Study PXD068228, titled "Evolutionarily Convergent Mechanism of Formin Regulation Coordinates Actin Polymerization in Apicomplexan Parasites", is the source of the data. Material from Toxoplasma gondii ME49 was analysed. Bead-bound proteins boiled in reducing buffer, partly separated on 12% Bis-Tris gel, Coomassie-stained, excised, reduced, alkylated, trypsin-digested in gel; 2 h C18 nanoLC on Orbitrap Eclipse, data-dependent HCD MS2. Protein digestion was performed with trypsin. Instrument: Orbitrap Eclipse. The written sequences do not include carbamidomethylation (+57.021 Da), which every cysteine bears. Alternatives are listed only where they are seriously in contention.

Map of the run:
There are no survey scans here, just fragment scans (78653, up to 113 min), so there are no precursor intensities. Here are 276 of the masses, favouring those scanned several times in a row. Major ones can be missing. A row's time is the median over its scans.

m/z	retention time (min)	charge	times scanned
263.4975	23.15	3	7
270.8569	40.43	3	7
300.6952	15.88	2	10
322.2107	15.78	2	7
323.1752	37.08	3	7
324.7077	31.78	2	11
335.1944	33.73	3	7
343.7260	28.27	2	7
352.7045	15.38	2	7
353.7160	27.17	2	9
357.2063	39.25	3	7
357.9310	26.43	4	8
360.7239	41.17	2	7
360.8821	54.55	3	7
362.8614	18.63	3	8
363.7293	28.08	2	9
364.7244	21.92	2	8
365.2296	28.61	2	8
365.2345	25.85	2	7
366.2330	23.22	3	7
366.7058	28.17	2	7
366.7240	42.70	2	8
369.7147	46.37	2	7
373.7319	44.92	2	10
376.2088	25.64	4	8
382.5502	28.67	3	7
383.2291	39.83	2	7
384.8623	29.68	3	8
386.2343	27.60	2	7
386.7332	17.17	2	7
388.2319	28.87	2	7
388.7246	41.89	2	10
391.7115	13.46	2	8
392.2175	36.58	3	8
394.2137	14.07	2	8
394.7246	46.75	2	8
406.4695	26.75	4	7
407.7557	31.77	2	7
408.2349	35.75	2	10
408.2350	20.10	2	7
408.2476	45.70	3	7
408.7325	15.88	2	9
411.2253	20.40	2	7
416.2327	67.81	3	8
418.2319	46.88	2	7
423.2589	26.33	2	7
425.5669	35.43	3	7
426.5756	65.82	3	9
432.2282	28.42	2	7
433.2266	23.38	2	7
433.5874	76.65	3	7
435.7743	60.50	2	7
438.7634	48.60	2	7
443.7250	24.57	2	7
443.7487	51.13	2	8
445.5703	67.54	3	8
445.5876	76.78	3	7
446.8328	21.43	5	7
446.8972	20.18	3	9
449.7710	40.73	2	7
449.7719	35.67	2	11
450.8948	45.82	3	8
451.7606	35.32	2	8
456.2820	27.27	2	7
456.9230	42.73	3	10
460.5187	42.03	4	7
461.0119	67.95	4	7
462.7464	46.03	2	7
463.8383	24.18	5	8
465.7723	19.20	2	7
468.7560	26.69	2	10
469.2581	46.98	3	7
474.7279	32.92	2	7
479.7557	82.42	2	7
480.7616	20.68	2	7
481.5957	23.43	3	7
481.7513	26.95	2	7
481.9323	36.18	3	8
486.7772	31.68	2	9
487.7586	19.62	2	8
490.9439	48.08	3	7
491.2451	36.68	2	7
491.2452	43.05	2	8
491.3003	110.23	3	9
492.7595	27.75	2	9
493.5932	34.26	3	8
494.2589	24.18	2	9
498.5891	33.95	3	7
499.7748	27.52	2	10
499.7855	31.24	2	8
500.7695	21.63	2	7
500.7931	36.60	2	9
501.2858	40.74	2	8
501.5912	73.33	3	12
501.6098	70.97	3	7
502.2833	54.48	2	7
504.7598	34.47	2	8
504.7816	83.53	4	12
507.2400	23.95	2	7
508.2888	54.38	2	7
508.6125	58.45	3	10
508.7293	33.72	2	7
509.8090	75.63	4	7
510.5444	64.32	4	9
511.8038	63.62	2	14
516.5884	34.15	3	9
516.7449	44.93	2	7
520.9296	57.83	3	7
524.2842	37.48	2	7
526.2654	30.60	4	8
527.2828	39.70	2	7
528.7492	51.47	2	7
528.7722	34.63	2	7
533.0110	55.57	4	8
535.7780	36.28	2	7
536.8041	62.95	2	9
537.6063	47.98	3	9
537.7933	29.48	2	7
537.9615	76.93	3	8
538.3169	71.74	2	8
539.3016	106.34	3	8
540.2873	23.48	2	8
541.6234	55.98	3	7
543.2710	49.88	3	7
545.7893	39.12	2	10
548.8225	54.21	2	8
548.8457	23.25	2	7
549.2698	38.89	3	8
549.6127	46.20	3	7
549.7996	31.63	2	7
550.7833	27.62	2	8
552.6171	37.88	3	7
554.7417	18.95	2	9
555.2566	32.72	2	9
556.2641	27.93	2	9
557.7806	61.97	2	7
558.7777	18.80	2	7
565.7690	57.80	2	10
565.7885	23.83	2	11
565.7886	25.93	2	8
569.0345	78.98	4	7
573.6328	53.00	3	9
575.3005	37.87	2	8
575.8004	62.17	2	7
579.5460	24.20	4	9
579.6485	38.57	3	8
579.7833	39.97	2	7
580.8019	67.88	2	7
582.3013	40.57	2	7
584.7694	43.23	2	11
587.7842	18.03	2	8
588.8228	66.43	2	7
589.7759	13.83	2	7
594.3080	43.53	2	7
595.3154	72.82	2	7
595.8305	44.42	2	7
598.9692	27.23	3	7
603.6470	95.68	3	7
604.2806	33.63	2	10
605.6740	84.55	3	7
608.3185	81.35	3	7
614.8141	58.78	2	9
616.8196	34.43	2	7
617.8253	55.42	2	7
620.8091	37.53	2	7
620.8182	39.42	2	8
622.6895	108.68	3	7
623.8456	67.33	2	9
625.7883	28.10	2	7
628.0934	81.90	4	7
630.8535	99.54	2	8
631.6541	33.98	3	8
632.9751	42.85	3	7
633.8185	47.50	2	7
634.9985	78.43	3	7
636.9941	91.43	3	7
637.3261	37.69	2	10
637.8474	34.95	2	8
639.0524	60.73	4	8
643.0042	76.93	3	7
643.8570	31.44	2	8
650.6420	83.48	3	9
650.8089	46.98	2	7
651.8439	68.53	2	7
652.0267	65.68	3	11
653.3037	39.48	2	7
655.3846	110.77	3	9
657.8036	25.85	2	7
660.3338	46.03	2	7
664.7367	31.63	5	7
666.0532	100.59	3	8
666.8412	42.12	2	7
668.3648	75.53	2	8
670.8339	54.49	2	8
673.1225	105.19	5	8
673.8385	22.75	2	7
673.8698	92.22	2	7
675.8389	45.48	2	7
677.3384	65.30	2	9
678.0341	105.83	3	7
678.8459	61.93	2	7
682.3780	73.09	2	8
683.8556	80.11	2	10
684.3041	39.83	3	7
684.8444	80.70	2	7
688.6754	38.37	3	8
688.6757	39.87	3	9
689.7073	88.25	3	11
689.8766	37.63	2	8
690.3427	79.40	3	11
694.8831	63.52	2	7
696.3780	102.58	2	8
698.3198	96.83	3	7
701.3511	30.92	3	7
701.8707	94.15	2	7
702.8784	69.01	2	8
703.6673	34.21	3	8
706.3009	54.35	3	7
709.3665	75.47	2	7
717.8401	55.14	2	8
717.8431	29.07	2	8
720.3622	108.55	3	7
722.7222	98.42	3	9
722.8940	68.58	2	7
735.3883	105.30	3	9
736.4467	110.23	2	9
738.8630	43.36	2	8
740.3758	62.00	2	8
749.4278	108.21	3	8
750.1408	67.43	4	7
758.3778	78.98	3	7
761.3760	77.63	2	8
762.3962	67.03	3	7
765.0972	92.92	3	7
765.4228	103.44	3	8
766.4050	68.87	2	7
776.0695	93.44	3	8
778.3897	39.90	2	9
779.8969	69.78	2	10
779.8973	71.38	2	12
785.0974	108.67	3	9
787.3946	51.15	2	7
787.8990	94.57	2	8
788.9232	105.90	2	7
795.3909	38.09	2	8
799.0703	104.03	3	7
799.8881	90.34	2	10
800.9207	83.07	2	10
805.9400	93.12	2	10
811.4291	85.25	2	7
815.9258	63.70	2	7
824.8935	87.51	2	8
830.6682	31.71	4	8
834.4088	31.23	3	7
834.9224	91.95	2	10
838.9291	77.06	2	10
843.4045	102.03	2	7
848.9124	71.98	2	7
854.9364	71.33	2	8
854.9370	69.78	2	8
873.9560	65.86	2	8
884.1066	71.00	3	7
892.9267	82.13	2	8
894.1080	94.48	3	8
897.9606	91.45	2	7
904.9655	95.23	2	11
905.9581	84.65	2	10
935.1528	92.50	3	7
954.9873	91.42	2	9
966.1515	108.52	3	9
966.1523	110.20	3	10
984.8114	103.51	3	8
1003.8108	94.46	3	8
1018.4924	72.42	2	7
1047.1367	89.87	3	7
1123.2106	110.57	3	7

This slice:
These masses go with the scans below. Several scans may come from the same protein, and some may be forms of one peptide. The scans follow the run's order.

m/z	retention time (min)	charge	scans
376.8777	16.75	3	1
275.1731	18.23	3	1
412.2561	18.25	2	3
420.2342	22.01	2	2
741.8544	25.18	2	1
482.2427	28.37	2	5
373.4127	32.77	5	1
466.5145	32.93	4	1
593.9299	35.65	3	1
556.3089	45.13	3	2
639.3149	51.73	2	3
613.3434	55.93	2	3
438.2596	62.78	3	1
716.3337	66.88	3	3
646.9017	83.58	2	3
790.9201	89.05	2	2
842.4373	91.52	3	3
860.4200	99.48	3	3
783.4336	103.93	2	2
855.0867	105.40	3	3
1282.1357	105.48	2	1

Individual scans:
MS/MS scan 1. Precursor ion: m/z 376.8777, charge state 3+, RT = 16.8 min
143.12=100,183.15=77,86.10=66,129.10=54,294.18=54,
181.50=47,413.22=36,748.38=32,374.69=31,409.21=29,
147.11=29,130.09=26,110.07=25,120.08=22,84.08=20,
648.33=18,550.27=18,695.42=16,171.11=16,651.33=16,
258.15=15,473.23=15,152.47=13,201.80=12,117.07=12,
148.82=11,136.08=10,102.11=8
Peak assignments:
147.11 → y_1 +K
413.22 → y_3 +HE
550.27 → y_4 +H
651.33 → y_5 +T
748.38 → y_6 +P
374.69 → y_6^2+
171.11 → b_2 +GL
129.10 → y_1-18
130.09 → y_1-17
258.15 → y_2-18
143.12 → a_2
473.23 → PTHH internal
84.08 → imm(K-17)
86.10 → imm(L/I)
110.07 → imm(H)
Best hit: GLPLPTHHEK, 0.99
From: Polypeptide n-acetylgalactosaminyltransferase 12, putative (TGME49_258770, A0A125YYQ7)

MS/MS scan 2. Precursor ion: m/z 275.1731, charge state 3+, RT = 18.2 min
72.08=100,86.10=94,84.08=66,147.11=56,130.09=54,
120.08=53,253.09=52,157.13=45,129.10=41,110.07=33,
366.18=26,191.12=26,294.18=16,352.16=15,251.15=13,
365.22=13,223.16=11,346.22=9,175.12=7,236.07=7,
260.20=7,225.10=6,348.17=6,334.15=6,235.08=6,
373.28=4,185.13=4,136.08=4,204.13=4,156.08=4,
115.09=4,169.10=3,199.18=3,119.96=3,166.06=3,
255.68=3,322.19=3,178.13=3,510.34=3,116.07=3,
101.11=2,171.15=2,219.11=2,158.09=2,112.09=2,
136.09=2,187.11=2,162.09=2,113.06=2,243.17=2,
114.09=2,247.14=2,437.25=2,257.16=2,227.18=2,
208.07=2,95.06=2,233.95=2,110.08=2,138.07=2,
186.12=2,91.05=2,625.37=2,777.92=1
Peak assignments:
147.11 → y_1 +K
260.20 → y_2 +L
373.28 → y_3 +L
510.34 → y_4 +H
255.68 → y_4^2+
625.37 → y_5 +D
129.10 → y_1-18
130.09 → y_1-17
243.17 → y_2-17
171.15 → a_2
199.18 → LL-28 internal
223.16 → HL-28 internal
225.10 → DH-28 internal
227.18 → LL internal
251.15 → HL internal
253.09 → DH internal
352.16 → VDH internal
366.18 → DHL internal
72.08 → imm(V)
84.08 → imm(K-17)
86.10 → imm(L/I)
101.11 → imm(K)
110.07 → imm(H)
Best hit: VVDHLLK, 0.98
From: Polypeptide n-acetylgalactosaminyltransferase 12, putative (TGME49_258770, A0A125YYQ7)

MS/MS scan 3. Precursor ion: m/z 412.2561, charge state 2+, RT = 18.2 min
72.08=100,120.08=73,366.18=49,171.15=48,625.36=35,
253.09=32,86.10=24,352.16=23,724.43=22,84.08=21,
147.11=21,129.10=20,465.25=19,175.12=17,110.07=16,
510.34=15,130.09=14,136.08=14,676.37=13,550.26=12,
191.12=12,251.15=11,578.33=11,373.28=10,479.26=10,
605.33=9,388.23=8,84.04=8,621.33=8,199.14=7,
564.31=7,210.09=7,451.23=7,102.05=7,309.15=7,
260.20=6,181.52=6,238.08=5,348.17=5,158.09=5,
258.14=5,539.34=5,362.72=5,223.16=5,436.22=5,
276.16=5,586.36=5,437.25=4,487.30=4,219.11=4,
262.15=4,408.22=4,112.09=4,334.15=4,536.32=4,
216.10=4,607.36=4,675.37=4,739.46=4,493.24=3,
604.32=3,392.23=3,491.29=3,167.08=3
Same neutral mass as scan 2, at another charge and at about the same time. Shared peaks include that scan's y_1, y_2, y_3, y_4 and y_5.
Peak assignments:
147.11 → y_1 +K
260.20 → y_2 +L
373.28 → y_3 +L
510.34 → y_4 +H
625.36 → y_5 +D
724.43 → y_6 +V
362.72 → y_6^2+
199.14 → b_2 +VV
451.23 → b_4 +DH
564.31 → b_5 +L
129.10 → y_1-18
130.09 → y_1-17
607.36 → y_5-18
171.15 → a_2
223.16 → HL-28 internal
251.15 → HL internal
253.09 → DH internal
352.16 → VDH internal
366.18 → DHL internal
465.25 → VDHL internal
479.26 → DHLL internal
72.08 → imm(V)
84.08 → imm(K-17)
86.10 → imm(L/I)
110.07 → imm(H)
Best hit: VVDHLLK, 0.99
From: Polypeptide n-acetylgalactosaminyltransferase 12, putative (TGME49_258770, A0A125YYQ7)

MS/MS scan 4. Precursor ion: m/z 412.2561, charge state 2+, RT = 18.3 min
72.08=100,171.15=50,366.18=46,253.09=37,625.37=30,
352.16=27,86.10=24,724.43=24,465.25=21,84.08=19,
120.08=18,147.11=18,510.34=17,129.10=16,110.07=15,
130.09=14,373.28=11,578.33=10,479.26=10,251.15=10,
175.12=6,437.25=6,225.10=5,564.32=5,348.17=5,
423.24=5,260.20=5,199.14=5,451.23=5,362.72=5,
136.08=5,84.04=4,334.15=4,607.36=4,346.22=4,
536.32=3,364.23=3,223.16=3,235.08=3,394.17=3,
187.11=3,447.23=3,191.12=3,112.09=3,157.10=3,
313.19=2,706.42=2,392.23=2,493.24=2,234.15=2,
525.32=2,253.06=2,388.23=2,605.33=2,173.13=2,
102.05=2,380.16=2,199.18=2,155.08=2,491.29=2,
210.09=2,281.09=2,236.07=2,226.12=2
Same precursor as scan 3 and at about the same time. Recurring here: that scan's b_5, y_1, y_2, y_3, y_4, y_5, y_6 and y_6^2+.
Peak assignments:
147.11 → y_1 +K
260.20 → y_2 +L
373.28 → y_3 +L
510.34 → y_4 +H
625.37 → y_5 +D
313.19 → y_5^2+
724.43 → y_6 +V
362.72 → y_6^2+
199.14 → b_2 +VV
451.23 → b_4 +DH
226.12 → b_4^2+
564.32 → b_5 +L
129.10 → y_1-18
130.09 → y_1-17
607.36 → y_5-18
706.42 → y_6-18
171.15 → a_2
423.24 → a_4
536.32 → a_5
223.16 → HL-28 internal
225.10 → DH-28 internal
251.15 → HL internal
253.09 → DH internal
352.16 → VDH internal
364.23 → HLL internal
366.18 → DHL internal
465.25 → VDHL internal
479.26 → DHLL internal
72.08 → imm(V)
84.08 → imm(K-17)
86.10 → imm(L/I)
110.07 → imm(H)
Best hit: VVDHLLK, 0.99
From: Polypeptide n-acetylgalactosaminyltransferase 12, putative (TGME49_258770, A0A125YYQ7)

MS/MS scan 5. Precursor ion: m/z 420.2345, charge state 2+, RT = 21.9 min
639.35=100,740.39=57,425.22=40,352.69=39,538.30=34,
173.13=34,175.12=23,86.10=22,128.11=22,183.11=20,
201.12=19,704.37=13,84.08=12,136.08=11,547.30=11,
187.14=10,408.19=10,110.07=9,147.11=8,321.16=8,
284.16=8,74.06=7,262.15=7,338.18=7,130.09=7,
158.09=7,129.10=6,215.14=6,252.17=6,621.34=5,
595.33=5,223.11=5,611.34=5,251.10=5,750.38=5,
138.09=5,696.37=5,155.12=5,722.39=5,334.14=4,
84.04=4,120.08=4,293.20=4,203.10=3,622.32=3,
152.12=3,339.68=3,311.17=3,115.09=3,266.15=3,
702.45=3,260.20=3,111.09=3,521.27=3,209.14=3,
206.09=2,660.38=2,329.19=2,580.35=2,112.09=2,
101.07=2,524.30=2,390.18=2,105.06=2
Peak assignments:
175.12 → y_1 +R
338.18 → y_2 +Y
425.22 → y_3 +S
538.30 → y_4 +L
639.35 → y_5 +T
740.39 → y_6 +T
201.12 → b_2 +VT
158.09 → y_1-17
321.16 → y_2-17
408.19 → y_3-17
521.27 → y_4-17
621.34 → y_5-18
622.32 → y_5-17
311.17 → y_5-18^2+
722.39 → y_6-18
183.11 → b_2-18
284.16 → b_3-18
173.13 → a_2
187.14 → TL-28 internal
203.10 → TT internal
215.14 → TL internal
223.11 → SY-28 internal
251.10 → SY internal
74.06 → imm(T)
86.10 → imm(L/I)
112.09 → imm(R-17)
136.08 → imm(Y)
Best hit: VTTLSYR, 0.99
From: Protein transport protein SEC23 (TGME49_291680, A0A125YTJ1)

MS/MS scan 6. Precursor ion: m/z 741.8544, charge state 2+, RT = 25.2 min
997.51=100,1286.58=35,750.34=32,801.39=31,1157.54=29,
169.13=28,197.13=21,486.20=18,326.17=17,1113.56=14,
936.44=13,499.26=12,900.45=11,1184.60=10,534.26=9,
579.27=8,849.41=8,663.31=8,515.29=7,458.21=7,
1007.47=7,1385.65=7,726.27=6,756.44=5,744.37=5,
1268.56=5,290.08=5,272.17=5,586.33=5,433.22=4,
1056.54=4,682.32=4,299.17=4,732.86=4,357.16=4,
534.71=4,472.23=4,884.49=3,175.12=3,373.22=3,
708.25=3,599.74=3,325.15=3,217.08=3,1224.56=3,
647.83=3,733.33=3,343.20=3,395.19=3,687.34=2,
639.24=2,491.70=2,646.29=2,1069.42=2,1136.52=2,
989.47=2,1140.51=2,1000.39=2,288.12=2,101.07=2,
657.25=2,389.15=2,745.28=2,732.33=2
Peak assignments:
175.12 → y_1 +R
272.17 → y_2 +P
373.22 → y_3 +T
687.34 → y_6 +GQE
744.37 → y_7 +G
801.39 → y_8 +G
900.45 → y_9 +V
997.51 → y_10 +P
499.26 → y_10^2+
1157.54 → y_11 +C
579.27 → y_11^2+
1286.58 → y_12 +E
1385.65 → y_13 +V
197.13 → b_2 +PV
326.17 → b_3 +E
486.20 → b_4 +C
682.32 → b_6 +PV
1140.51 → y_11-17
1268.56 → y_12-18
169.13 → a_2
458.21 → a_4
733.33 → prec-17^2+
290.08 → EC internal
357.16 → CPV internal
389.15 → VEC internal
101.07 → imm(Q)
Best hit: PVECPVGGGQETPR, 0.99
From: Polypeptide n-acetylgalactosaminyltransferase 12, putative (TGME49_258770, A0A125YYQ7)
Likely interfering peptide: VAQAGGDQGLAPATAR, 2+, precursor 741.89. Ions: b_3 299.17, y_5 515.29, y_6 586.33, y_8 756.44, y_11 1056.54, y_12 1113.56, y_13 1184.60

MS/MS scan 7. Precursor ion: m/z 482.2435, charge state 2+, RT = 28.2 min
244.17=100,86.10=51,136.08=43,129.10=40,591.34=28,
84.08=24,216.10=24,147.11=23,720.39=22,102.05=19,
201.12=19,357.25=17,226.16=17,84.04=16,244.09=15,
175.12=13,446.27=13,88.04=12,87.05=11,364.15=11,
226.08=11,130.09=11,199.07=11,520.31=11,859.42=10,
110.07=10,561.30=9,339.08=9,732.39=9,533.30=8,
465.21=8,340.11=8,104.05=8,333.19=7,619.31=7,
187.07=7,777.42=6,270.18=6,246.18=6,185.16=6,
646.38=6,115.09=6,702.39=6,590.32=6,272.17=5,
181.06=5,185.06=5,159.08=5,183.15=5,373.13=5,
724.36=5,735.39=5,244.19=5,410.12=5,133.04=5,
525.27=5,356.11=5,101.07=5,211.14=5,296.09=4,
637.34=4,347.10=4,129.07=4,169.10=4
Peak assignments:
147.11 → y_1 +K
244.17 → y_2 +P
357.25 → y_3 +L
520.31 → y_4 +Y
591.34 → y_5 +A
720.39 → y_6 +E
244.09 → b_2 +NE
373.13 → b_3 +E
129.10 → y_1-18
130.09 → y_1-17
226.16 → y_2-18
702.39 → y_6-18
226.08 → b_2-18
356.11 → b_3-17
87.05 → a_1
216.10 → a_2
183.15 → LP-28 internal
211.14 → LP internal
364.15 → EAY internal
84.04 → imm(E-18)
84.08 → imm(K-17)
86.10 → imm(L/I)
102.05 → imm(E)
136.08 → imm(Y)
Best hit: NEEAYLPK, 0.99
From: Polypeptide n-acetylgalactosaminyltransferase 12, putative (TGME49_258770, A0A125YYQ7)

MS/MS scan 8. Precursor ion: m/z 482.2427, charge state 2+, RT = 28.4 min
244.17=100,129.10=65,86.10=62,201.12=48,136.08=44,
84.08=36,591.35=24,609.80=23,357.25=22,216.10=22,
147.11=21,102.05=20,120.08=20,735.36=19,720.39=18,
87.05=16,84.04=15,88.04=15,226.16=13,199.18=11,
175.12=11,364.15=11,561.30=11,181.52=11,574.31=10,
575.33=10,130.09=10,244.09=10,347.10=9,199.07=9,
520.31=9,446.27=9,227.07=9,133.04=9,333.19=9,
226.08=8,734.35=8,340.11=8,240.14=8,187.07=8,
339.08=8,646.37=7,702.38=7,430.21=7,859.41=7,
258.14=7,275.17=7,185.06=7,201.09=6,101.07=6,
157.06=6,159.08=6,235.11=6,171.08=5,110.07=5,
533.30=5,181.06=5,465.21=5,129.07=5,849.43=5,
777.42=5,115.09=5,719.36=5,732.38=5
The same precursor as scan 7 and at about the same time. Shared peaks include that scan's b_2, y_1, y_2, y_3, y_4, y_5 and y_6.
Peak assignments:
147.11 → y_1 +K
244.17 → y_2 +P
357.25 → y_3 +L
520.31 → y_4 +Y
591.35 → y_5 +A
720.39 → y_6 +E
849.43 → y_7 +E
244.09 → b_2 +NE
129.10 → y_1-18
130.09 → y_1-17
226.16 → y_2-18
702.38 → y_6-18
226.08 → b_2-18
227.07 → b_2-17
87.05 → a_1
216.10 → a_2
201.09 → EA internal
235.11 → AY internal
364.15 → EAY internal
84.04 → imm(E-18)
84.08 → imm(K-17)
86.10 → imm(L/I)
102.05 → imm(E)
136.08 → imm(Y)
Best hit: NEEAYLPK, 0.99
From: Polypeptide n-acetylgalactosaminyltransferase 12, putative (TGME49_258770, A0A125YYQ7)

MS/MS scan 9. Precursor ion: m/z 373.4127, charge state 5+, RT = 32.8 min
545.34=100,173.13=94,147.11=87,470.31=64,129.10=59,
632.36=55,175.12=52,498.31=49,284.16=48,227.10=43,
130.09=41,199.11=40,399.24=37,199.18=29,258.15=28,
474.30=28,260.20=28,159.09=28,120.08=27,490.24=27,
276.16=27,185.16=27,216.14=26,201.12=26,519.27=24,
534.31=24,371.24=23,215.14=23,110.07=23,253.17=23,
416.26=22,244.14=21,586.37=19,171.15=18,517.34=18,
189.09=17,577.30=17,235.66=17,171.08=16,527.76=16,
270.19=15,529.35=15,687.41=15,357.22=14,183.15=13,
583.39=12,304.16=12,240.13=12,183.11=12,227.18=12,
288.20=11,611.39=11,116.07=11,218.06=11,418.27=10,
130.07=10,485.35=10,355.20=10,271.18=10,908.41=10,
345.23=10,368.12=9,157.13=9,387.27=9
Peak assignments:
147.11 → y_1 +K
260.20 → y_2 +I
485.35 → y_4 +KP
687.41 → y_6 +SD
527.76 → y_9^2+ +DDH
577.30 → y_10^2+ +V
270.19 → b_2 +IR
399.24 → b_3 +E
498.31 → b_4 +V
611.39 → b_5 +I
129.10 → y_1-18
130.09 → y_1-17
253.17 → b_2-17
371.24 → a_3
470.31 → a_4
583.39 → a_5
368.12 → DDH internal
110.07 → imm(H)
Best hit: IREVIVVDDHSDKPIK, 0.99
From: Polypeptide n-acetylgalactosaminyltransferase 12, putative (TGME49_258770, A0A125YYQ7)

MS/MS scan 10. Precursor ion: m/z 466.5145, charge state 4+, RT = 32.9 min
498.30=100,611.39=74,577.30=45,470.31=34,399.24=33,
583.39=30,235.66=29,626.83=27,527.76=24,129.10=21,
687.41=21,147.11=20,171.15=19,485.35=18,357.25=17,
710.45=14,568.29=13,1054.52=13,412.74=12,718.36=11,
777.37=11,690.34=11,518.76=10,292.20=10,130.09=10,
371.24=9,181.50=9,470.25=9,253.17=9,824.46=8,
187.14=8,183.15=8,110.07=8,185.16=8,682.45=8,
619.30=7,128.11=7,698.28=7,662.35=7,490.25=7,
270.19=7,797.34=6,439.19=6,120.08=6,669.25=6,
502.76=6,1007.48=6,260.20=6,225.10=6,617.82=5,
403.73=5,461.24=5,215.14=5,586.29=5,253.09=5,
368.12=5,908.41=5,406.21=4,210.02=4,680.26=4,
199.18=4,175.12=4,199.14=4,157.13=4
Same neutral mass as scan 9, at another charge and at about the same time. The peaks in common include scan 9's b_4, b_5, y_1, y_2, y_4, y_6, y_9^2+ and y_10^2+.
Peak assignments:
147.11 → y_1 +K
260.20 → y_2 +I
357.25 → y_3 +P
485.35 → y_4 +K
687.41 → y_6 +SD
824.46 → y_7 +H
412.74 → y_7^2+
470.25 → y_8^2+ +D
1054.52 → y_9 +D
527.76 → y_9^2+
577.30 → y_10^2+ +V
626.83 → y_11^2+ +V
270.19 → b_2 +IR
399.24 → b_3 +E
498.30 → b_4 +V
611.39 → b_5 +I
710.45 → b_6 +V
129.10 → y_1-18
130.09 → y_1-17
403.73 → y_7-18^2+
461.24 → y_8-18^2+
518.76 → y_9-18^2+
568.29 → y_10-18^2+
617.82 → y_11-18^2+
253.17 → b_2-17
371.24 → a_3
470.31 → a_4
583.39 → a_5
171.15 → VV-28 internal
199.14 → VV internal
225.10 → HS internal
253.09 → DH internal
368.12 → DDH internal
110.07 → imm(H)
Best hit: IREVIVVDDHSDKPIK, 0.99
From: Polypeptide n-acetylgalactosaminyltransferase 12, putative (TGME49_258770, A0A125YYQ7)

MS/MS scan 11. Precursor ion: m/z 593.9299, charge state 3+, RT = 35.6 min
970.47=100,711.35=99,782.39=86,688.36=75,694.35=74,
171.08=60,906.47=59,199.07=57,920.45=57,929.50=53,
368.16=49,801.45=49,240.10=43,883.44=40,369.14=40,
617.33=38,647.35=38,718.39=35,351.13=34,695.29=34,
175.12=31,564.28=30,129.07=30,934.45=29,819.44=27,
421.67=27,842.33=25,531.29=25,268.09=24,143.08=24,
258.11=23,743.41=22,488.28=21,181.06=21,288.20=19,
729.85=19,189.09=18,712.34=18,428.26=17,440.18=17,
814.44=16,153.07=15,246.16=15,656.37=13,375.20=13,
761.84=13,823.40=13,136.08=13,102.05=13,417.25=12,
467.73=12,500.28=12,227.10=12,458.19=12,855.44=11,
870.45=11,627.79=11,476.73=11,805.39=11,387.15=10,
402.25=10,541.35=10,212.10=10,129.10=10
Peak assignments:
175.12 → y_1 +R
288.20 → y_2 +L
402.25 → y_3 +N
531.29 → y_4 +E
694.35 → y_5 +Y
823.40 → y_6 +E
920.45 → y_7 +P
761.84 → y_12^2+
258.11 → b_2 +EQ
805.39 → y_6-18
729.85 → y_12-64^2+
240.10 → b_2-18
695.29 → b_6-18
842.33 → b_7-18
421.67 → b_7-18^2+
102.05 → a_1
136.08 → imm(Y)
Best hit: EQGFHNM[Oxidation]PEYENLR, 0.99
From: Protein transport protein SEC23 (TGME49_291680, A0A125YTJ1)
Likely interfering peptide: AGEDASDLPGVR, 2+, precursor 593.79. Ions: b_2 129.07, y_4 428.26, y_5 541.35, y_6 656.37, y_7 743.41, y_8 814.44

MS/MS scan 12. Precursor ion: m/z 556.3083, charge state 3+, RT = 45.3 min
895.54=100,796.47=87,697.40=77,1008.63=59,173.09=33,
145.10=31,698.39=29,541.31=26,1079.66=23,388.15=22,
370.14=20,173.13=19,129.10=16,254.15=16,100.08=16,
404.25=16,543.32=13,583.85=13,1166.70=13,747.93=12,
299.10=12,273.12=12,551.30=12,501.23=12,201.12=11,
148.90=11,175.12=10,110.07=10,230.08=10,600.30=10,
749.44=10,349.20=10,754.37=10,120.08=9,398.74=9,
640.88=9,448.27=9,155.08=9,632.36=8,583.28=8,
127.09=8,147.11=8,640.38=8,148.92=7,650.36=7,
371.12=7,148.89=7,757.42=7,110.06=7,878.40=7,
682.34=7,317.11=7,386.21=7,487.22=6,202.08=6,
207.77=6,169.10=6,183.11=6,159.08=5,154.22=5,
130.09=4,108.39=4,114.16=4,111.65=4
Peak assignments:
147.11 → y_1 +K
404.25 → y_4 +GTV
541.31 → y_5 +H
640.38 → y_6 +V
697.40 → y_7 +G
349.20 → y_7^2+
796.47 → y_8 +V
398.74 → y_8^2+
895.54 → y_9 +V
448.27 → y_9^2+
1008.63 → y_10 +I
1079.66 → y_11 +A
1166.70 → y_12 +S
583.85 → y_12^2+
640.88 → y_13^2+ +N
698.39 → y_14^2+ +D
747.93 → y_15^2+ +V
173.09 → b_2 +AT
501.23 → b_5 +VDN
129.10 → y_1-18
130.09 → y_1-17
632.36 → y_13-17^2+
155.08 → b_2-18
254.15 → b_3-18
145.10 → a_2
159.08 → SA internal
173.13 → TV-28 internal
183.11 → TV-18 internal
201.12 → TV internal
202.08 → NS internal
230.08 → DN internal
273.12 → NSA internal
299.10 → DNS-18 internal
317.11 → DNS internal
386.21 → NSAI internal
388.15 → DNSA internal
110.07 → imm(H)
Best hit: ATVDNSAIVVGVHGTVK, 0.99
From: Polypeptide n-acetylgalactosaminyltransferase 12, putative (TGME49_258770, A0A125YYQ7)

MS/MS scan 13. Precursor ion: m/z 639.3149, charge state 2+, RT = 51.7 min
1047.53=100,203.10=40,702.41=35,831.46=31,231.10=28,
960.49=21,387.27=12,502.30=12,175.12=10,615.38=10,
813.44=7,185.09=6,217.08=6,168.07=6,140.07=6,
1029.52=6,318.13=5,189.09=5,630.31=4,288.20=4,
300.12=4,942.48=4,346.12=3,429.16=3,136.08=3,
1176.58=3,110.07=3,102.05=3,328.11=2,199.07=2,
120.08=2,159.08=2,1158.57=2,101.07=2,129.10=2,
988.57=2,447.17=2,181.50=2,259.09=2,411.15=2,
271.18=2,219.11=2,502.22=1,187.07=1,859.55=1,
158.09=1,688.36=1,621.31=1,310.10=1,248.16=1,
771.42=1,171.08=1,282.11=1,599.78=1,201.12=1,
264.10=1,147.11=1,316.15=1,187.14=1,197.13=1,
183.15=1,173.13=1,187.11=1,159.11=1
Peak assignments:
175.12 → y_1 +R
288.20 → y_2 +L
387.27 → y_3 +V
502.30 → y_4 +D
615.38 → y_5 +L
702.41 → y_6 +S
831.46 → y_7 +E
960.49 → y_8 +E
1047.53 → y_9 +S
1176.58 → y_10 +E
231.10 → b_2 +TE
318.13 → b_3 +S
447.17 → b_4 +E
158.09 → y_1-17
271.18 → y_2-17
813.44 → y_7-18
942.48 → y_8-18
1029.52 → y_9-18
1158.57 → y_10-18
300.12 → b_3-18
429.16 → b_4-18
203.10 → a_2
630.31 → prec-18^2+
173.13 → SL-28 internal
189.09 → ES-28 internal
199.07 → ES-18 internal
201.12 → SL internal
217.08 → ES internal
259.09 → EE internal
328.11 → ESE-18 internal
346.12 → ESE internal
102.05 → imm(E)
Best hit: TESEESLDVLR, 0.99
From: Protein transport protein SEC23 (TGME49_291680, A0A125YTJ1)

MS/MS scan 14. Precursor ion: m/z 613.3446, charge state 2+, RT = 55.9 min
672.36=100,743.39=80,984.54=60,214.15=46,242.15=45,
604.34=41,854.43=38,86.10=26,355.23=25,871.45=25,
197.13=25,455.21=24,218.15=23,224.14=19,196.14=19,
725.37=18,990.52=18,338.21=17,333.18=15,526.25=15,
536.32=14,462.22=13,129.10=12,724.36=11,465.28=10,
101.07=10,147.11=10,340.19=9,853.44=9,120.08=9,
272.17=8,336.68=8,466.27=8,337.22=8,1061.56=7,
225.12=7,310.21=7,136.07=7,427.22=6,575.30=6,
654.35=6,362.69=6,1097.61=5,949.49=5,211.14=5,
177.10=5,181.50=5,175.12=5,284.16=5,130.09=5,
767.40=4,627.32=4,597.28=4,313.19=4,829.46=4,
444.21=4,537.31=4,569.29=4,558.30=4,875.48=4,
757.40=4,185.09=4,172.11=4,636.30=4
Peak assignments:
147.11 → y_1 +K
218.15 → y_2 +A
333.18 → y_3 +D
462.22 → y_4 +E
575.30 → y_5 +L
672.36 → y_6 +P
336.68 → y_6^2+
743.39 → y_7 +A
871.45 → y_8 +Q
984.54 → y_9 +L
1097.61 → y_10 +L
242.15 → b_2 +QL
355.23 → b_3 +L
129.10 → y_1-18
130.09 → y_1-17
444.21 → y_4-18
654.35 → y_6-18
853.44 → y_8-18
854.43 → y_8-17
427.22 → y_8-18^2+
224.14 → b_2-18
225.12 → b_2-17
337.22 → b_3-18
338.21 → b_3-17
465.28 → b_4-18
466.27 → b_4-17
536.32 → b_5-18
537.31 → b_5-17
990.52 → b_9-18
1061.56 → b_10-18
101.07 → a_1
214.15 → a_2
604.34 → prec-18^2+
211.14 → PL internal
313.19 → LQA internal
340.19 → PLE internal
455.21 → PLED internal
526.25 → PLEDA internal
86.10 → imm(L/I)
Best hit: QLLQAPLEDAK, 0.99
From: Protein transport protein SEC23 (TGME49_291680, A0A125YTJ1)

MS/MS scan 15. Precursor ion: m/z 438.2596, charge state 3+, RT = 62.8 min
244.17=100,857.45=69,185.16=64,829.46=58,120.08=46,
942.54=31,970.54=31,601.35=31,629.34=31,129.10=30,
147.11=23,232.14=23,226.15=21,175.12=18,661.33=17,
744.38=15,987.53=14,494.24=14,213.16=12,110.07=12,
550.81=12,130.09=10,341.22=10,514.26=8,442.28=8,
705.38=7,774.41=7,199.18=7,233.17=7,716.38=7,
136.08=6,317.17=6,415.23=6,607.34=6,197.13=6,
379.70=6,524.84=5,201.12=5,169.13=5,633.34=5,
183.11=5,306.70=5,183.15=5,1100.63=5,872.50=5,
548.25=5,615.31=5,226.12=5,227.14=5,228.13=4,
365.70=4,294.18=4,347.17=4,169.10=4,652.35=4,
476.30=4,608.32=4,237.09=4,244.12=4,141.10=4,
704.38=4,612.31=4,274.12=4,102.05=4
Peak assignments:
147.11 → y_1 +K
244.17 → y_2 +P
294.18 → y_5^2+ +FPV
872.50 → y_7 +ER
987.53 → y_8 +D
550.81 → y_9^2+ +L
213.16 → b_2 +VI
970.54 → b_8
129.10 → y_1-18
130.09 → y_1-17
226.15 → y_2-18
227.14 → y_2-17
185.16 → a_2
942.54 → a_8
514.26 → LDER internal
548.25 → DERF internal
102.05 → imm(E)
120.08 → imm(F)
Best hit: VILDERFPVPK, 0.99
From: Protein transport protein SEC23 (TGME49_291680, A0A125YTJ1)

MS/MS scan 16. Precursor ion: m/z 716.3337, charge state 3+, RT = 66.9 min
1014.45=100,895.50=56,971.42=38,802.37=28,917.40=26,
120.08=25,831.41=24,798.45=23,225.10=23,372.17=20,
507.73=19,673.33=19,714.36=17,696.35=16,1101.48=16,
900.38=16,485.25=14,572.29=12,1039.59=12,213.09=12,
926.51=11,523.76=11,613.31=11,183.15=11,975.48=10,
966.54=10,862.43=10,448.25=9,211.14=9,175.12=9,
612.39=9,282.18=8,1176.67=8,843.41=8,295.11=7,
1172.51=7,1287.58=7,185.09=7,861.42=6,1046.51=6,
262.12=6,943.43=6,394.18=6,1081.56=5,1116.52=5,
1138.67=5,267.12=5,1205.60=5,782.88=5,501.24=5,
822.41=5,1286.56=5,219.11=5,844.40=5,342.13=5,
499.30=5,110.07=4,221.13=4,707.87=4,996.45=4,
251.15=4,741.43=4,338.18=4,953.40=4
Peak assignments:
175.12 → y_1 +R
338.18 → y_2 +Y
501.24 → y_3 +Y
572.29 → y_4 +A
673.33 → y_5 +T
802.37 → y_6 +E
917.40 → y_7 +D
1014.45 → y_8 +P
507.73 → y_8^2+
1101.48 → y_9 +S
1172.51 → y_10 +A
1286.56 → y_11 +N
225.10 → b_2 +SH
372.17 → b_3 +F
485.25 → b_4 +L
613.31 → b_5 +Q
714.36 → b_6 +T
861.42 → b_7 +F
975.48 → b_8 +N
1046.51 → b_9 +A
523.76 → b_9^2+
900.38 → y_7-17
996.45 → y_8-18
696.35 → b_6-18
843.41 → b_7-18
844.40 → b_7-17
1116.52 → b_10-17
185.09 → SP internal
213.09 → PD internal
262.12 → FN internal
342.13 → PDE internal
110.07 → imm(H)
120.08 → imm(F)
Best hit: SHFLQTFNASPDETAYYR, 0.99
From: Protein transport protein SEC23 (TGME49_291680, A0A125YTJ1)
Likely interfering peptide: HIYAADDGGAPLAPGLEAGPVR, 3+, precursor 716.37. Ions: b_2 251.15, y_5 499.30, y_8 798.45, y_9 895.50, y_10 966.54, b_10 971.42, y_12 1176.67

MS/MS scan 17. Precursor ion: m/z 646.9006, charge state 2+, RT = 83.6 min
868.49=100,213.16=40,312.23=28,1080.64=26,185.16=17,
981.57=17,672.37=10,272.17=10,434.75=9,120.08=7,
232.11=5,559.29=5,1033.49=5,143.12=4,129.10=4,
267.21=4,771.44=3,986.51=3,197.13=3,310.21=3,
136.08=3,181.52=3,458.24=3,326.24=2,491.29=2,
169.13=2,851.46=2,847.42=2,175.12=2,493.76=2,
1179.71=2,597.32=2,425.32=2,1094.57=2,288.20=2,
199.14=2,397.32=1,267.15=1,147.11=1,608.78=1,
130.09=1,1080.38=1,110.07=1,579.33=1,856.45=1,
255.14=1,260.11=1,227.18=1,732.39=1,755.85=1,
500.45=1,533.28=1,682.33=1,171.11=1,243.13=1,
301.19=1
Peak assignments:
175.12 → y_1 +R
272.17 → y_2 +P
458.24 → y_4 +GE
559.29 → y_5 +T
672.37 → y_6 +L
771.44 → y_7 +V
868.49 → y_8 +P
434.75 → y_8^2+
981.57 → y_9 +L
491.29 → y_9^2+
1080.64 → y_10 +V
1179.71 → y_11 +V
213.16 → b_2 +IV
312.23 → b_3 +V
425.32 → b_4 +L
255.14 → y_2-17
851.46 → y_8-17
185.16 → a_2
397.32 → a_4
169.13 → PV-28 internal
197.13 → PV internal
199.14 → VV internal
310.21 → VLP internal
597.32 → PVLTGE internal
Best hit: IVVLPVLTGEPR, 0.99
From: Polypeptide n-acetylgalactosaminyltransferase 12, putative (TGME49_258770, A0A125YYQ7)

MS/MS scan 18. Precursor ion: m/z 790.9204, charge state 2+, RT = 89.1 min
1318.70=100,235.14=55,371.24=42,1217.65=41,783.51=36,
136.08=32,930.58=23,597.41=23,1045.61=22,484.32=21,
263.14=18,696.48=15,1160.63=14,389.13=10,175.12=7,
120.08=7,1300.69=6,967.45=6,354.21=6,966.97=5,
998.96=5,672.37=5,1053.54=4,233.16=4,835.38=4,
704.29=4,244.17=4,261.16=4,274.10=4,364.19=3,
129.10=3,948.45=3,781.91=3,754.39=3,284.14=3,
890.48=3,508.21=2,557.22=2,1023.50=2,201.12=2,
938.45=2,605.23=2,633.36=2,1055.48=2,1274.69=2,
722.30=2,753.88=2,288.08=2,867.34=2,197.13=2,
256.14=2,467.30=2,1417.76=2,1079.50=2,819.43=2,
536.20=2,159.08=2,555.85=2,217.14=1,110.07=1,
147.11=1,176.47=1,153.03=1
Peak assignments:
175.12 → y_1 +R
371.24 → y_3 +PV
484.32 → y_4 +I
597.41 → y_5 +I
696.48 → y_6 +V
783.51 → y_7 +S
930.58 → y_8 +F
1045.61 → y_9 +D
1160.63 → y_10 +D
1217.65 → y_11 +G
1318.70 → y_12 +T
1417.76 → y_13 +V
263.14 → b_2 +YV
364.19 → b_3 +T
354.21 → y_3-17
1300.69 → y_12-18
1079.50 → b_10-18
235.14 → a_2
781.91 → prec-18^2+
159.08 → TG internal
197.13 → PV internal
201.12 → VT internal
274.10 → TGD internal
288.08 → GDD internal
389.13 → TGDD internal
120.08 → imm(F)
136.08 → imm(Y)
Best hit: YVTGDDFSVIIPVR, 0.99
From: Polypeptide n-acetylgalactosaminyltransferase 12, putative (TGME49_258770, A0A125YYQ7)

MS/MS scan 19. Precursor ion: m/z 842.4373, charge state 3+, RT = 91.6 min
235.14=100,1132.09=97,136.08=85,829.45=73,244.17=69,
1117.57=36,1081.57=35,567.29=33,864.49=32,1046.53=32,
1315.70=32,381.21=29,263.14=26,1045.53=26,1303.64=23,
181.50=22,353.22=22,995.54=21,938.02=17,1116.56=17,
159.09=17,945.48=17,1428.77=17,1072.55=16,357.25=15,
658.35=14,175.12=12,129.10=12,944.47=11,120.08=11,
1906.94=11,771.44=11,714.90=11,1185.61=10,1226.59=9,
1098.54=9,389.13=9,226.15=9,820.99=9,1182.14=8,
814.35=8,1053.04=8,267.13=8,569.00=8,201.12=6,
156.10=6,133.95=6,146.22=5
Relative to scan 18, this peptide measures about 944.46 Da heavier. Shared peaks include scan 18's b_2. Shifted by that mass: scan 18's y_3 to 1315.70 (y_11 here), y_4 to 1428.77 (y_12 here).
Peak assignments:
244.17 → y_2 +PK
357.25 → y_3 +L
1315.70 → y_11
658.35 → y_11^2+
1428.77 → y_12 +I
714.90 → y_12^2+
771.44 → y_13^2+ +I
864.49 → y_15^2+ +SV
938.02 → y_16^2+ +F
995.54 → y_17^2+ +D
1053.04 → y_18^2+ +D
1081.57 → y_19^2+ +G
1132.09 → y_20^2+ +T
263.14 → b_2 +YV
129.10 → y_1-18
226.15 → y_2-18
945.48 → y_8-18
1072.55 → y_19-18^2+
235.14 → a_2
201.12 → VT internal
389.13 → TGDD internal
120.08 → imm(F)
136.08 → imm(Y)
Best hit: YVTGDDFSVIIPVRNEEAYLPK, 0.99
From: Polypeptide n-acetylgalactosaminyltransferase 12, putative (TGME49_258770, A0A125YYQ7)

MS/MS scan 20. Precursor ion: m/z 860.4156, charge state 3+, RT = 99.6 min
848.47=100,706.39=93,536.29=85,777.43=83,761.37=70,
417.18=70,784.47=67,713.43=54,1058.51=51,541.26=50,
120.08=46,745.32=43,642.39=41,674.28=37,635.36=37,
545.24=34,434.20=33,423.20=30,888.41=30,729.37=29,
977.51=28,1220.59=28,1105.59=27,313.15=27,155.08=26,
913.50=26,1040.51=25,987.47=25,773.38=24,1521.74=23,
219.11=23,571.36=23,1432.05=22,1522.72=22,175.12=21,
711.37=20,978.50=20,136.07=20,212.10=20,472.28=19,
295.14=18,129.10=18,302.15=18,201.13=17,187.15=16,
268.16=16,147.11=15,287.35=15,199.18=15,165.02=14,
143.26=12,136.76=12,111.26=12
Peak assignments:
175.12 → y_1 +R
423.20 → y_3 +M[Oxidation]T
212.10 → y_3^2+
536.29 → y_4 +L
635.36 → y_5 +V
706.39 → y_6 +A
777.43 → y_7 +A
848.47 → y_8 +A
977.51 → y_9 +E
1220.59 → y_11 +DQ
1521.74 → y_14 +PGF
761.37 → y_14^2+
219.11 → b_2 +FA
773.38 → b_7
888.41 → b_8 +D
1058.51 → b_10 +VA
472.28 → y_4-64
571.36 → y_5-64
642.39 → y_6-64
713.43 → y_7-64
784.47 → y_8-64
729.37 → y_14-64^2+
1040.51 → b_10-18
155.08 → PG internal
268.16 → VAP internal
295.14 → PNT-18 internal
302.15 → PGF internal
313.15 → PNT internal
417.18 → PGFD internal
541.26 → PNTID internal
545.24 → PGFDQ internal
674.28 → PGFDQE internal
120.08 → imm(F)
Best hit: FAEPNTIDVAPGFDQEAAAVLM[Oxidation]TR, 0.90
From: Protein transport protein SEC23 (TGME49_291680, A0A125YTJ1)

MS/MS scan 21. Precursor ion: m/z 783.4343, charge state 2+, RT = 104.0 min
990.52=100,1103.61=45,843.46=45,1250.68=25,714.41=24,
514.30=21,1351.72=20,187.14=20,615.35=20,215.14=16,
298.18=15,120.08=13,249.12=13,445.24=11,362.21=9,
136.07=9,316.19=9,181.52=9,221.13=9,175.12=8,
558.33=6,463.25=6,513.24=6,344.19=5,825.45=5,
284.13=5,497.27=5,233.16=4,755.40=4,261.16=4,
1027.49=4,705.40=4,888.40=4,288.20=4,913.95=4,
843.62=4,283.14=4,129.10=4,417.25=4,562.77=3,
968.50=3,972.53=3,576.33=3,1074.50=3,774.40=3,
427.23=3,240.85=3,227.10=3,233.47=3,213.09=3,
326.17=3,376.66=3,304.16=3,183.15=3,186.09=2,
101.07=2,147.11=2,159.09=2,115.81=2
Peak assignments:
175.12 → y_1 +R
304.16 → y_2 +E
514.30 → y_4 +PI
615.35 → y_5 +T
714.41 → y_6 +V
843.46 → y_7 +E
990.52 → y_8 +F
1103.61 → y_9 +L
1250.68 → y_10 +F
1351.72 → y_11 +T
215.14 → b_2 +TL
316.19 → b_3 +T
463.25 → b_4 +F
576.33 → b_5 +L
497.27 → y_4-17
825.45 → y_7-18
298.18 → b_3-18
445.24 → b_4-18
558.33 → b_5-18
705.40 → b_6-18
187.14 → a_2
221.13 → TF-28 internal
233.16 → FL-28 internal
249.12 → TF internal
261.16 → FL internal
344.19 → LTF-18 internal
362.21 → LTF internal
120.08 → imm(F)
Best hit: TLTFLFEVTPIER, 0.99
From: Polypeptide n-acetylgalactosaminyltransferase 12, putative (TGME49_258770, A0A125YYQ7)

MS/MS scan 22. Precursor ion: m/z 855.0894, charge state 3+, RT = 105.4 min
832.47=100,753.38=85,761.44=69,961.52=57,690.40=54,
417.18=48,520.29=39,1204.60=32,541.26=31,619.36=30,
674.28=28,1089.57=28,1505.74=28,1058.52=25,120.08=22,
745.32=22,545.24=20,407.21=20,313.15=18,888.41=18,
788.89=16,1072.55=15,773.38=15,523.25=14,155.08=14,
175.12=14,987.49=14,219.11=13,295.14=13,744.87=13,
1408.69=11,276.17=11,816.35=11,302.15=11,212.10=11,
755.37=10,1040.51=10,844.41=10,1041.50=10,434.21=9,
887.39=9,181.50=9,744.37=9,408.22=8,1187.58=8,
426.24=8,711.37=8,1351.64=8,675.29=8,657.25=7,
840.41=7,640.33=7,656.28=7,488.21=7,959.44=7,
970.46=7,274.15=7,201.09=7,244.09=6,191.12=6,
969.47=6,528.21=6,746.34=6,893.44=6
Relative to scan 20, this peptide measures about 15.98 Da lighter. The peaks in common include that scan's b_2, b_7, b_8, b_10 and y_1. Moved by the same mass: scan 20's y_6 to 690.40, y_7 to 761.44, y_8 to 832.47, y_9 to 961.52, y_11 to 1204.60.
Peak assignments:
175.12 → y_1 +R
276.17 → y_2 +T
407.21 → y_3 +M
520.29 → y_4 +L
619.36 → y_5 +V
690.40 → y_6 +A
761.44 → y_7 +A
832.47 → y_8 +A
961.52 → y_9 +E
1089.57 → y_10 +Q
1204.60 → y_11 +D
1408.69 → y_13 +GF
1505.74 → y_14 +P
753.38 → y_14^2+
788.89 → y_15^2+ +A
219.11 → b_2 +FA
773.38 → b_7
888.41 → b_8 +D
1058.52 → b_10 +VA
408.22 → y_8-17^2+
1072.55 → y_10-17
1187.58 → y_11-17
744.37 → y_14-18^2+
755.37 → b_7-18
969.47 → b_9-18
970.46 → b_9-17
1040.51 → b_10-18
1041.50 → b_10-17
191.12 → a_2
155.08 → PG internal
201.09 → AE internal
212.10 → PN internal
244.09 → DQ internal
295.14 → PNT-18 internal
302.15 → PGF internal
313.15 → PNT internal
417.18 → PGFD internal
426.24 → PNTI internal
541.26 → PNTID internal
545.24 → PGFDQ internal
640.33 → PNTIDV internal
674.28 → PGFDQE internal
120.08 → imm(F)
744.87 → y_14-18^2+ isotope
Best hit: FAEPNTIDVAPGFDQEAAAVLMTR, 0.99
From: Protein transport protein SEC23 (TGME49_291680, A0A125YTJ1)

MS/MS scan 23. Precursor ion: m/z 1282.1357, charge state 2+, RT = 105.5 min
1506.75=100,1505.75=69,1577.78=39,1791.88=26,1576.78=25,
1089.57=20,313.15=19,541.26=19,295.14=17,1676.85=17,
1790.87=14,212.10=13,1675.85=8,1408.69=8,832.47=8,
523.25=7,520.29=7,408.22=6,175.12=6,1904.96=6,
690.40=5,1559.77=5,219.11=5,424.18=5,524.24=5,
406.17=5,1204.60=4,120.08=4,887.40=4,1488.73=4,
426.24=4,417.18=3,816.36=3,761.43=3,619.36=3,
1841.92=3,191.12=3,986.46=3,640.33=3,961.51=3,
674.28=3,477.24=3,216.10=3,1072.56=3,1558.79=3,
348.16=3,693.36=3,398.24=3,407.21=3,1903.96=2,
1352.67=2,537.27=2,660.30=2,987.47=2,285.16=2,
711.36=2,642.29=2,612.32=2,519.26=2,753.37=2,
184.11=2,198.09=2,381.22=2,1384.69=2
Same neutral mass as scan 22, in a different charge state and at about the same time. The peaks in common include scan 22's y_7, y_8, y_9, y_10, y_11, y_13, y_14 and y_14^2+.
Peak assignments:
175.12 → y_1 +R
407.21 → y_3 +MT
520.29 → y_4 +L
619.36 → y_5 +V
690.40 → y_6 +A
761.43 → y_7 +A
832.47 → y_8 +A
961.51 → y_9 +E
1089.57 → y_10 +Q
1204.60 → y_11 +D
1408.69 → y_13 +GF
1505.75 → y_14 +P
753.37 → y_14^2+
1576.78 → y_15 +A
1675.85 → y_16 +V
1790.87 → y_17 +D
1903.96 → y_18 +I
219.11 → b_2 +FA
348.16 → b_3 +E
660.30 → b_6 +PNT
987.47 → b_9 +IDV
1072.56 → y_10-17
642.29 → b_6-18
191.12 → a_2
295.14 → PNT-18 internal
313.15 → PNT internal
417.18 → PGFD internal
426.24 → PNTI internal
541.26 → PNTID internal
640.33 → PNTIDV internal
674.28 → PGFDQE internal
120.08 → imm(F)
1506.75 → y_14 isotope
1577.78 → y_15 isotope
1791.88 → y_17 isotope
Best hit: FAEPNTIDVAPGFDQEAAAVLMTR, 0.99
From: Protein transport protein SEC23 (TGME49_291680, A0A125YTJ1)

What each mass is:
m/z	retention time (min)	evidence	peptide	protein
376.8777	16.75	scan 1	GLPLPTHHEK	Polypeptide n-acetylgalactosaminyltransferase 12, putative (A0A125YYQ7)
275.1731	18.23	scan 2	VVDHLLK	Polypeptide n-acetylgalactosaminyltransferase 12, putative (A0A125YYQ7)
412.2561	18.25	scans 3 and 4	VVDHLLK	Polypeptide n-acetylgalactosaminyltransferase 12, putative (A0A125YYQ7)
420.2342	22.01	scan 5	VTTLSYR	Protein transport protein SEC23 (A0A125YTJ1)
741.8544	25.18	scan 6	PVECPVGGGQETPR	Polypeptide n-acetylgalactosaminyltransferase 12, putative (A0A125YYQ7)
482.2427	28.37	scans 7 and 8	NEEAYLPK	Polypeptide n-acetylgalactosaminyltransferase 12, putative (A0A125YYQ7)
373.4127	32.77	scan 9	IREVIVVDDHSDKPIK	Polypeptide n-acetylgalactosaminyltransferase 12, putative (A0A125YYQ7)
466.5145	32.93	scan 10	IREVIVVDDHSDKPIK	Polypeptide n-acetylgalactosaminyltransferase 12, putative (A0A125YYQ7)
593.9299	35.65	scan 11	EQGFHNM[Oxidation]PEYENLR	Protein transport protein SEC23 (A0A125YTJ1)
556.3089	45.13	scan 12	ATVDNSAIVVGVHGTVK	Polypeptide n-acetylgalactosaminyltransferase 12, putative (A0A125YYQ7)
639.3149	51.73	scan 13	TESEESLDVLR	Protein transport protein SEC23 (A0A125YTJ1)
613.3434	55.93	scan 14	QLLQAPLEDAK	Protein transport protein SEC23 (A0A125YTJ1)
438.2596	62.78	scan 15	VILDERFPVPK	Protein transport protein SEC23 (A0A125YTJ1)
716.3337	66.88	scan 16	SHFLQTFNASPDETAYYR	Protein transport protein SEC23 (A0A125YTJ1)
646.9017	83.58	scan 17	IVVLPVLTGEPR	Polypeptide n-acetylgalactosaminyltransferase 12, putative (A0A125YYQ7)
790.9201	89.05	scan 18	YVTGDDFSVIIPVR	Polypeptide n-acetylgalactosaminyltransferase 12, putative (A0A125YYQ7)
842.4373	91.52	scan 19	YVTGDDFSVIIPVRNEEAYLPK	Polypeptide n-acetylgalactosaminyltransferase 12, putative (A0A125YYQ7)
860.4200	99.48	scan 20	FAEPNTIDVAPGFDQEAAAVLM[Oxidation]TR	Protein transport protein SEC23 (A0A125YTJ1)
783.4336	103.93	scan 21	TLTFLFEVTPIER	Polypeptide n-acetylgalactosaminyltransferase 12, putative (A0A125YYQ7)
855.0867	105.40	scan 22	FAEPNTIDVAPGFDQEAAAVLMTR	Protein transport protein SEC23 (A0A125YTJ1)
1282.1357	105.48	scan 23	FAEPNTIDVAPGFDQEAAAVLMTR	Protein transport protein SEC23 (A0A125YTJ1)

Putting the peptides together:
- Scans 1, 2, 3, 4, 6, 7, 8, 9, 10, 12, 17, 18, 19 and 21: 10 peptides of Polypeptide n-acetylgalactosaminyltransferase 12, putative (TGME49_258770, A0A125YYQ7). These scans cover residues 2-15, 97-123 and 129-198 of its 692 residues.
- Scans 5, 11, 13, 14, 15, 16, 20, 22 and 23: 7 peptides of Protein transport protein SEC23 (TGME49_291680, A0A125YTJ1). These scans cover residues 513-543, 549-559, 602-619 and 686-721 of its 791 residues.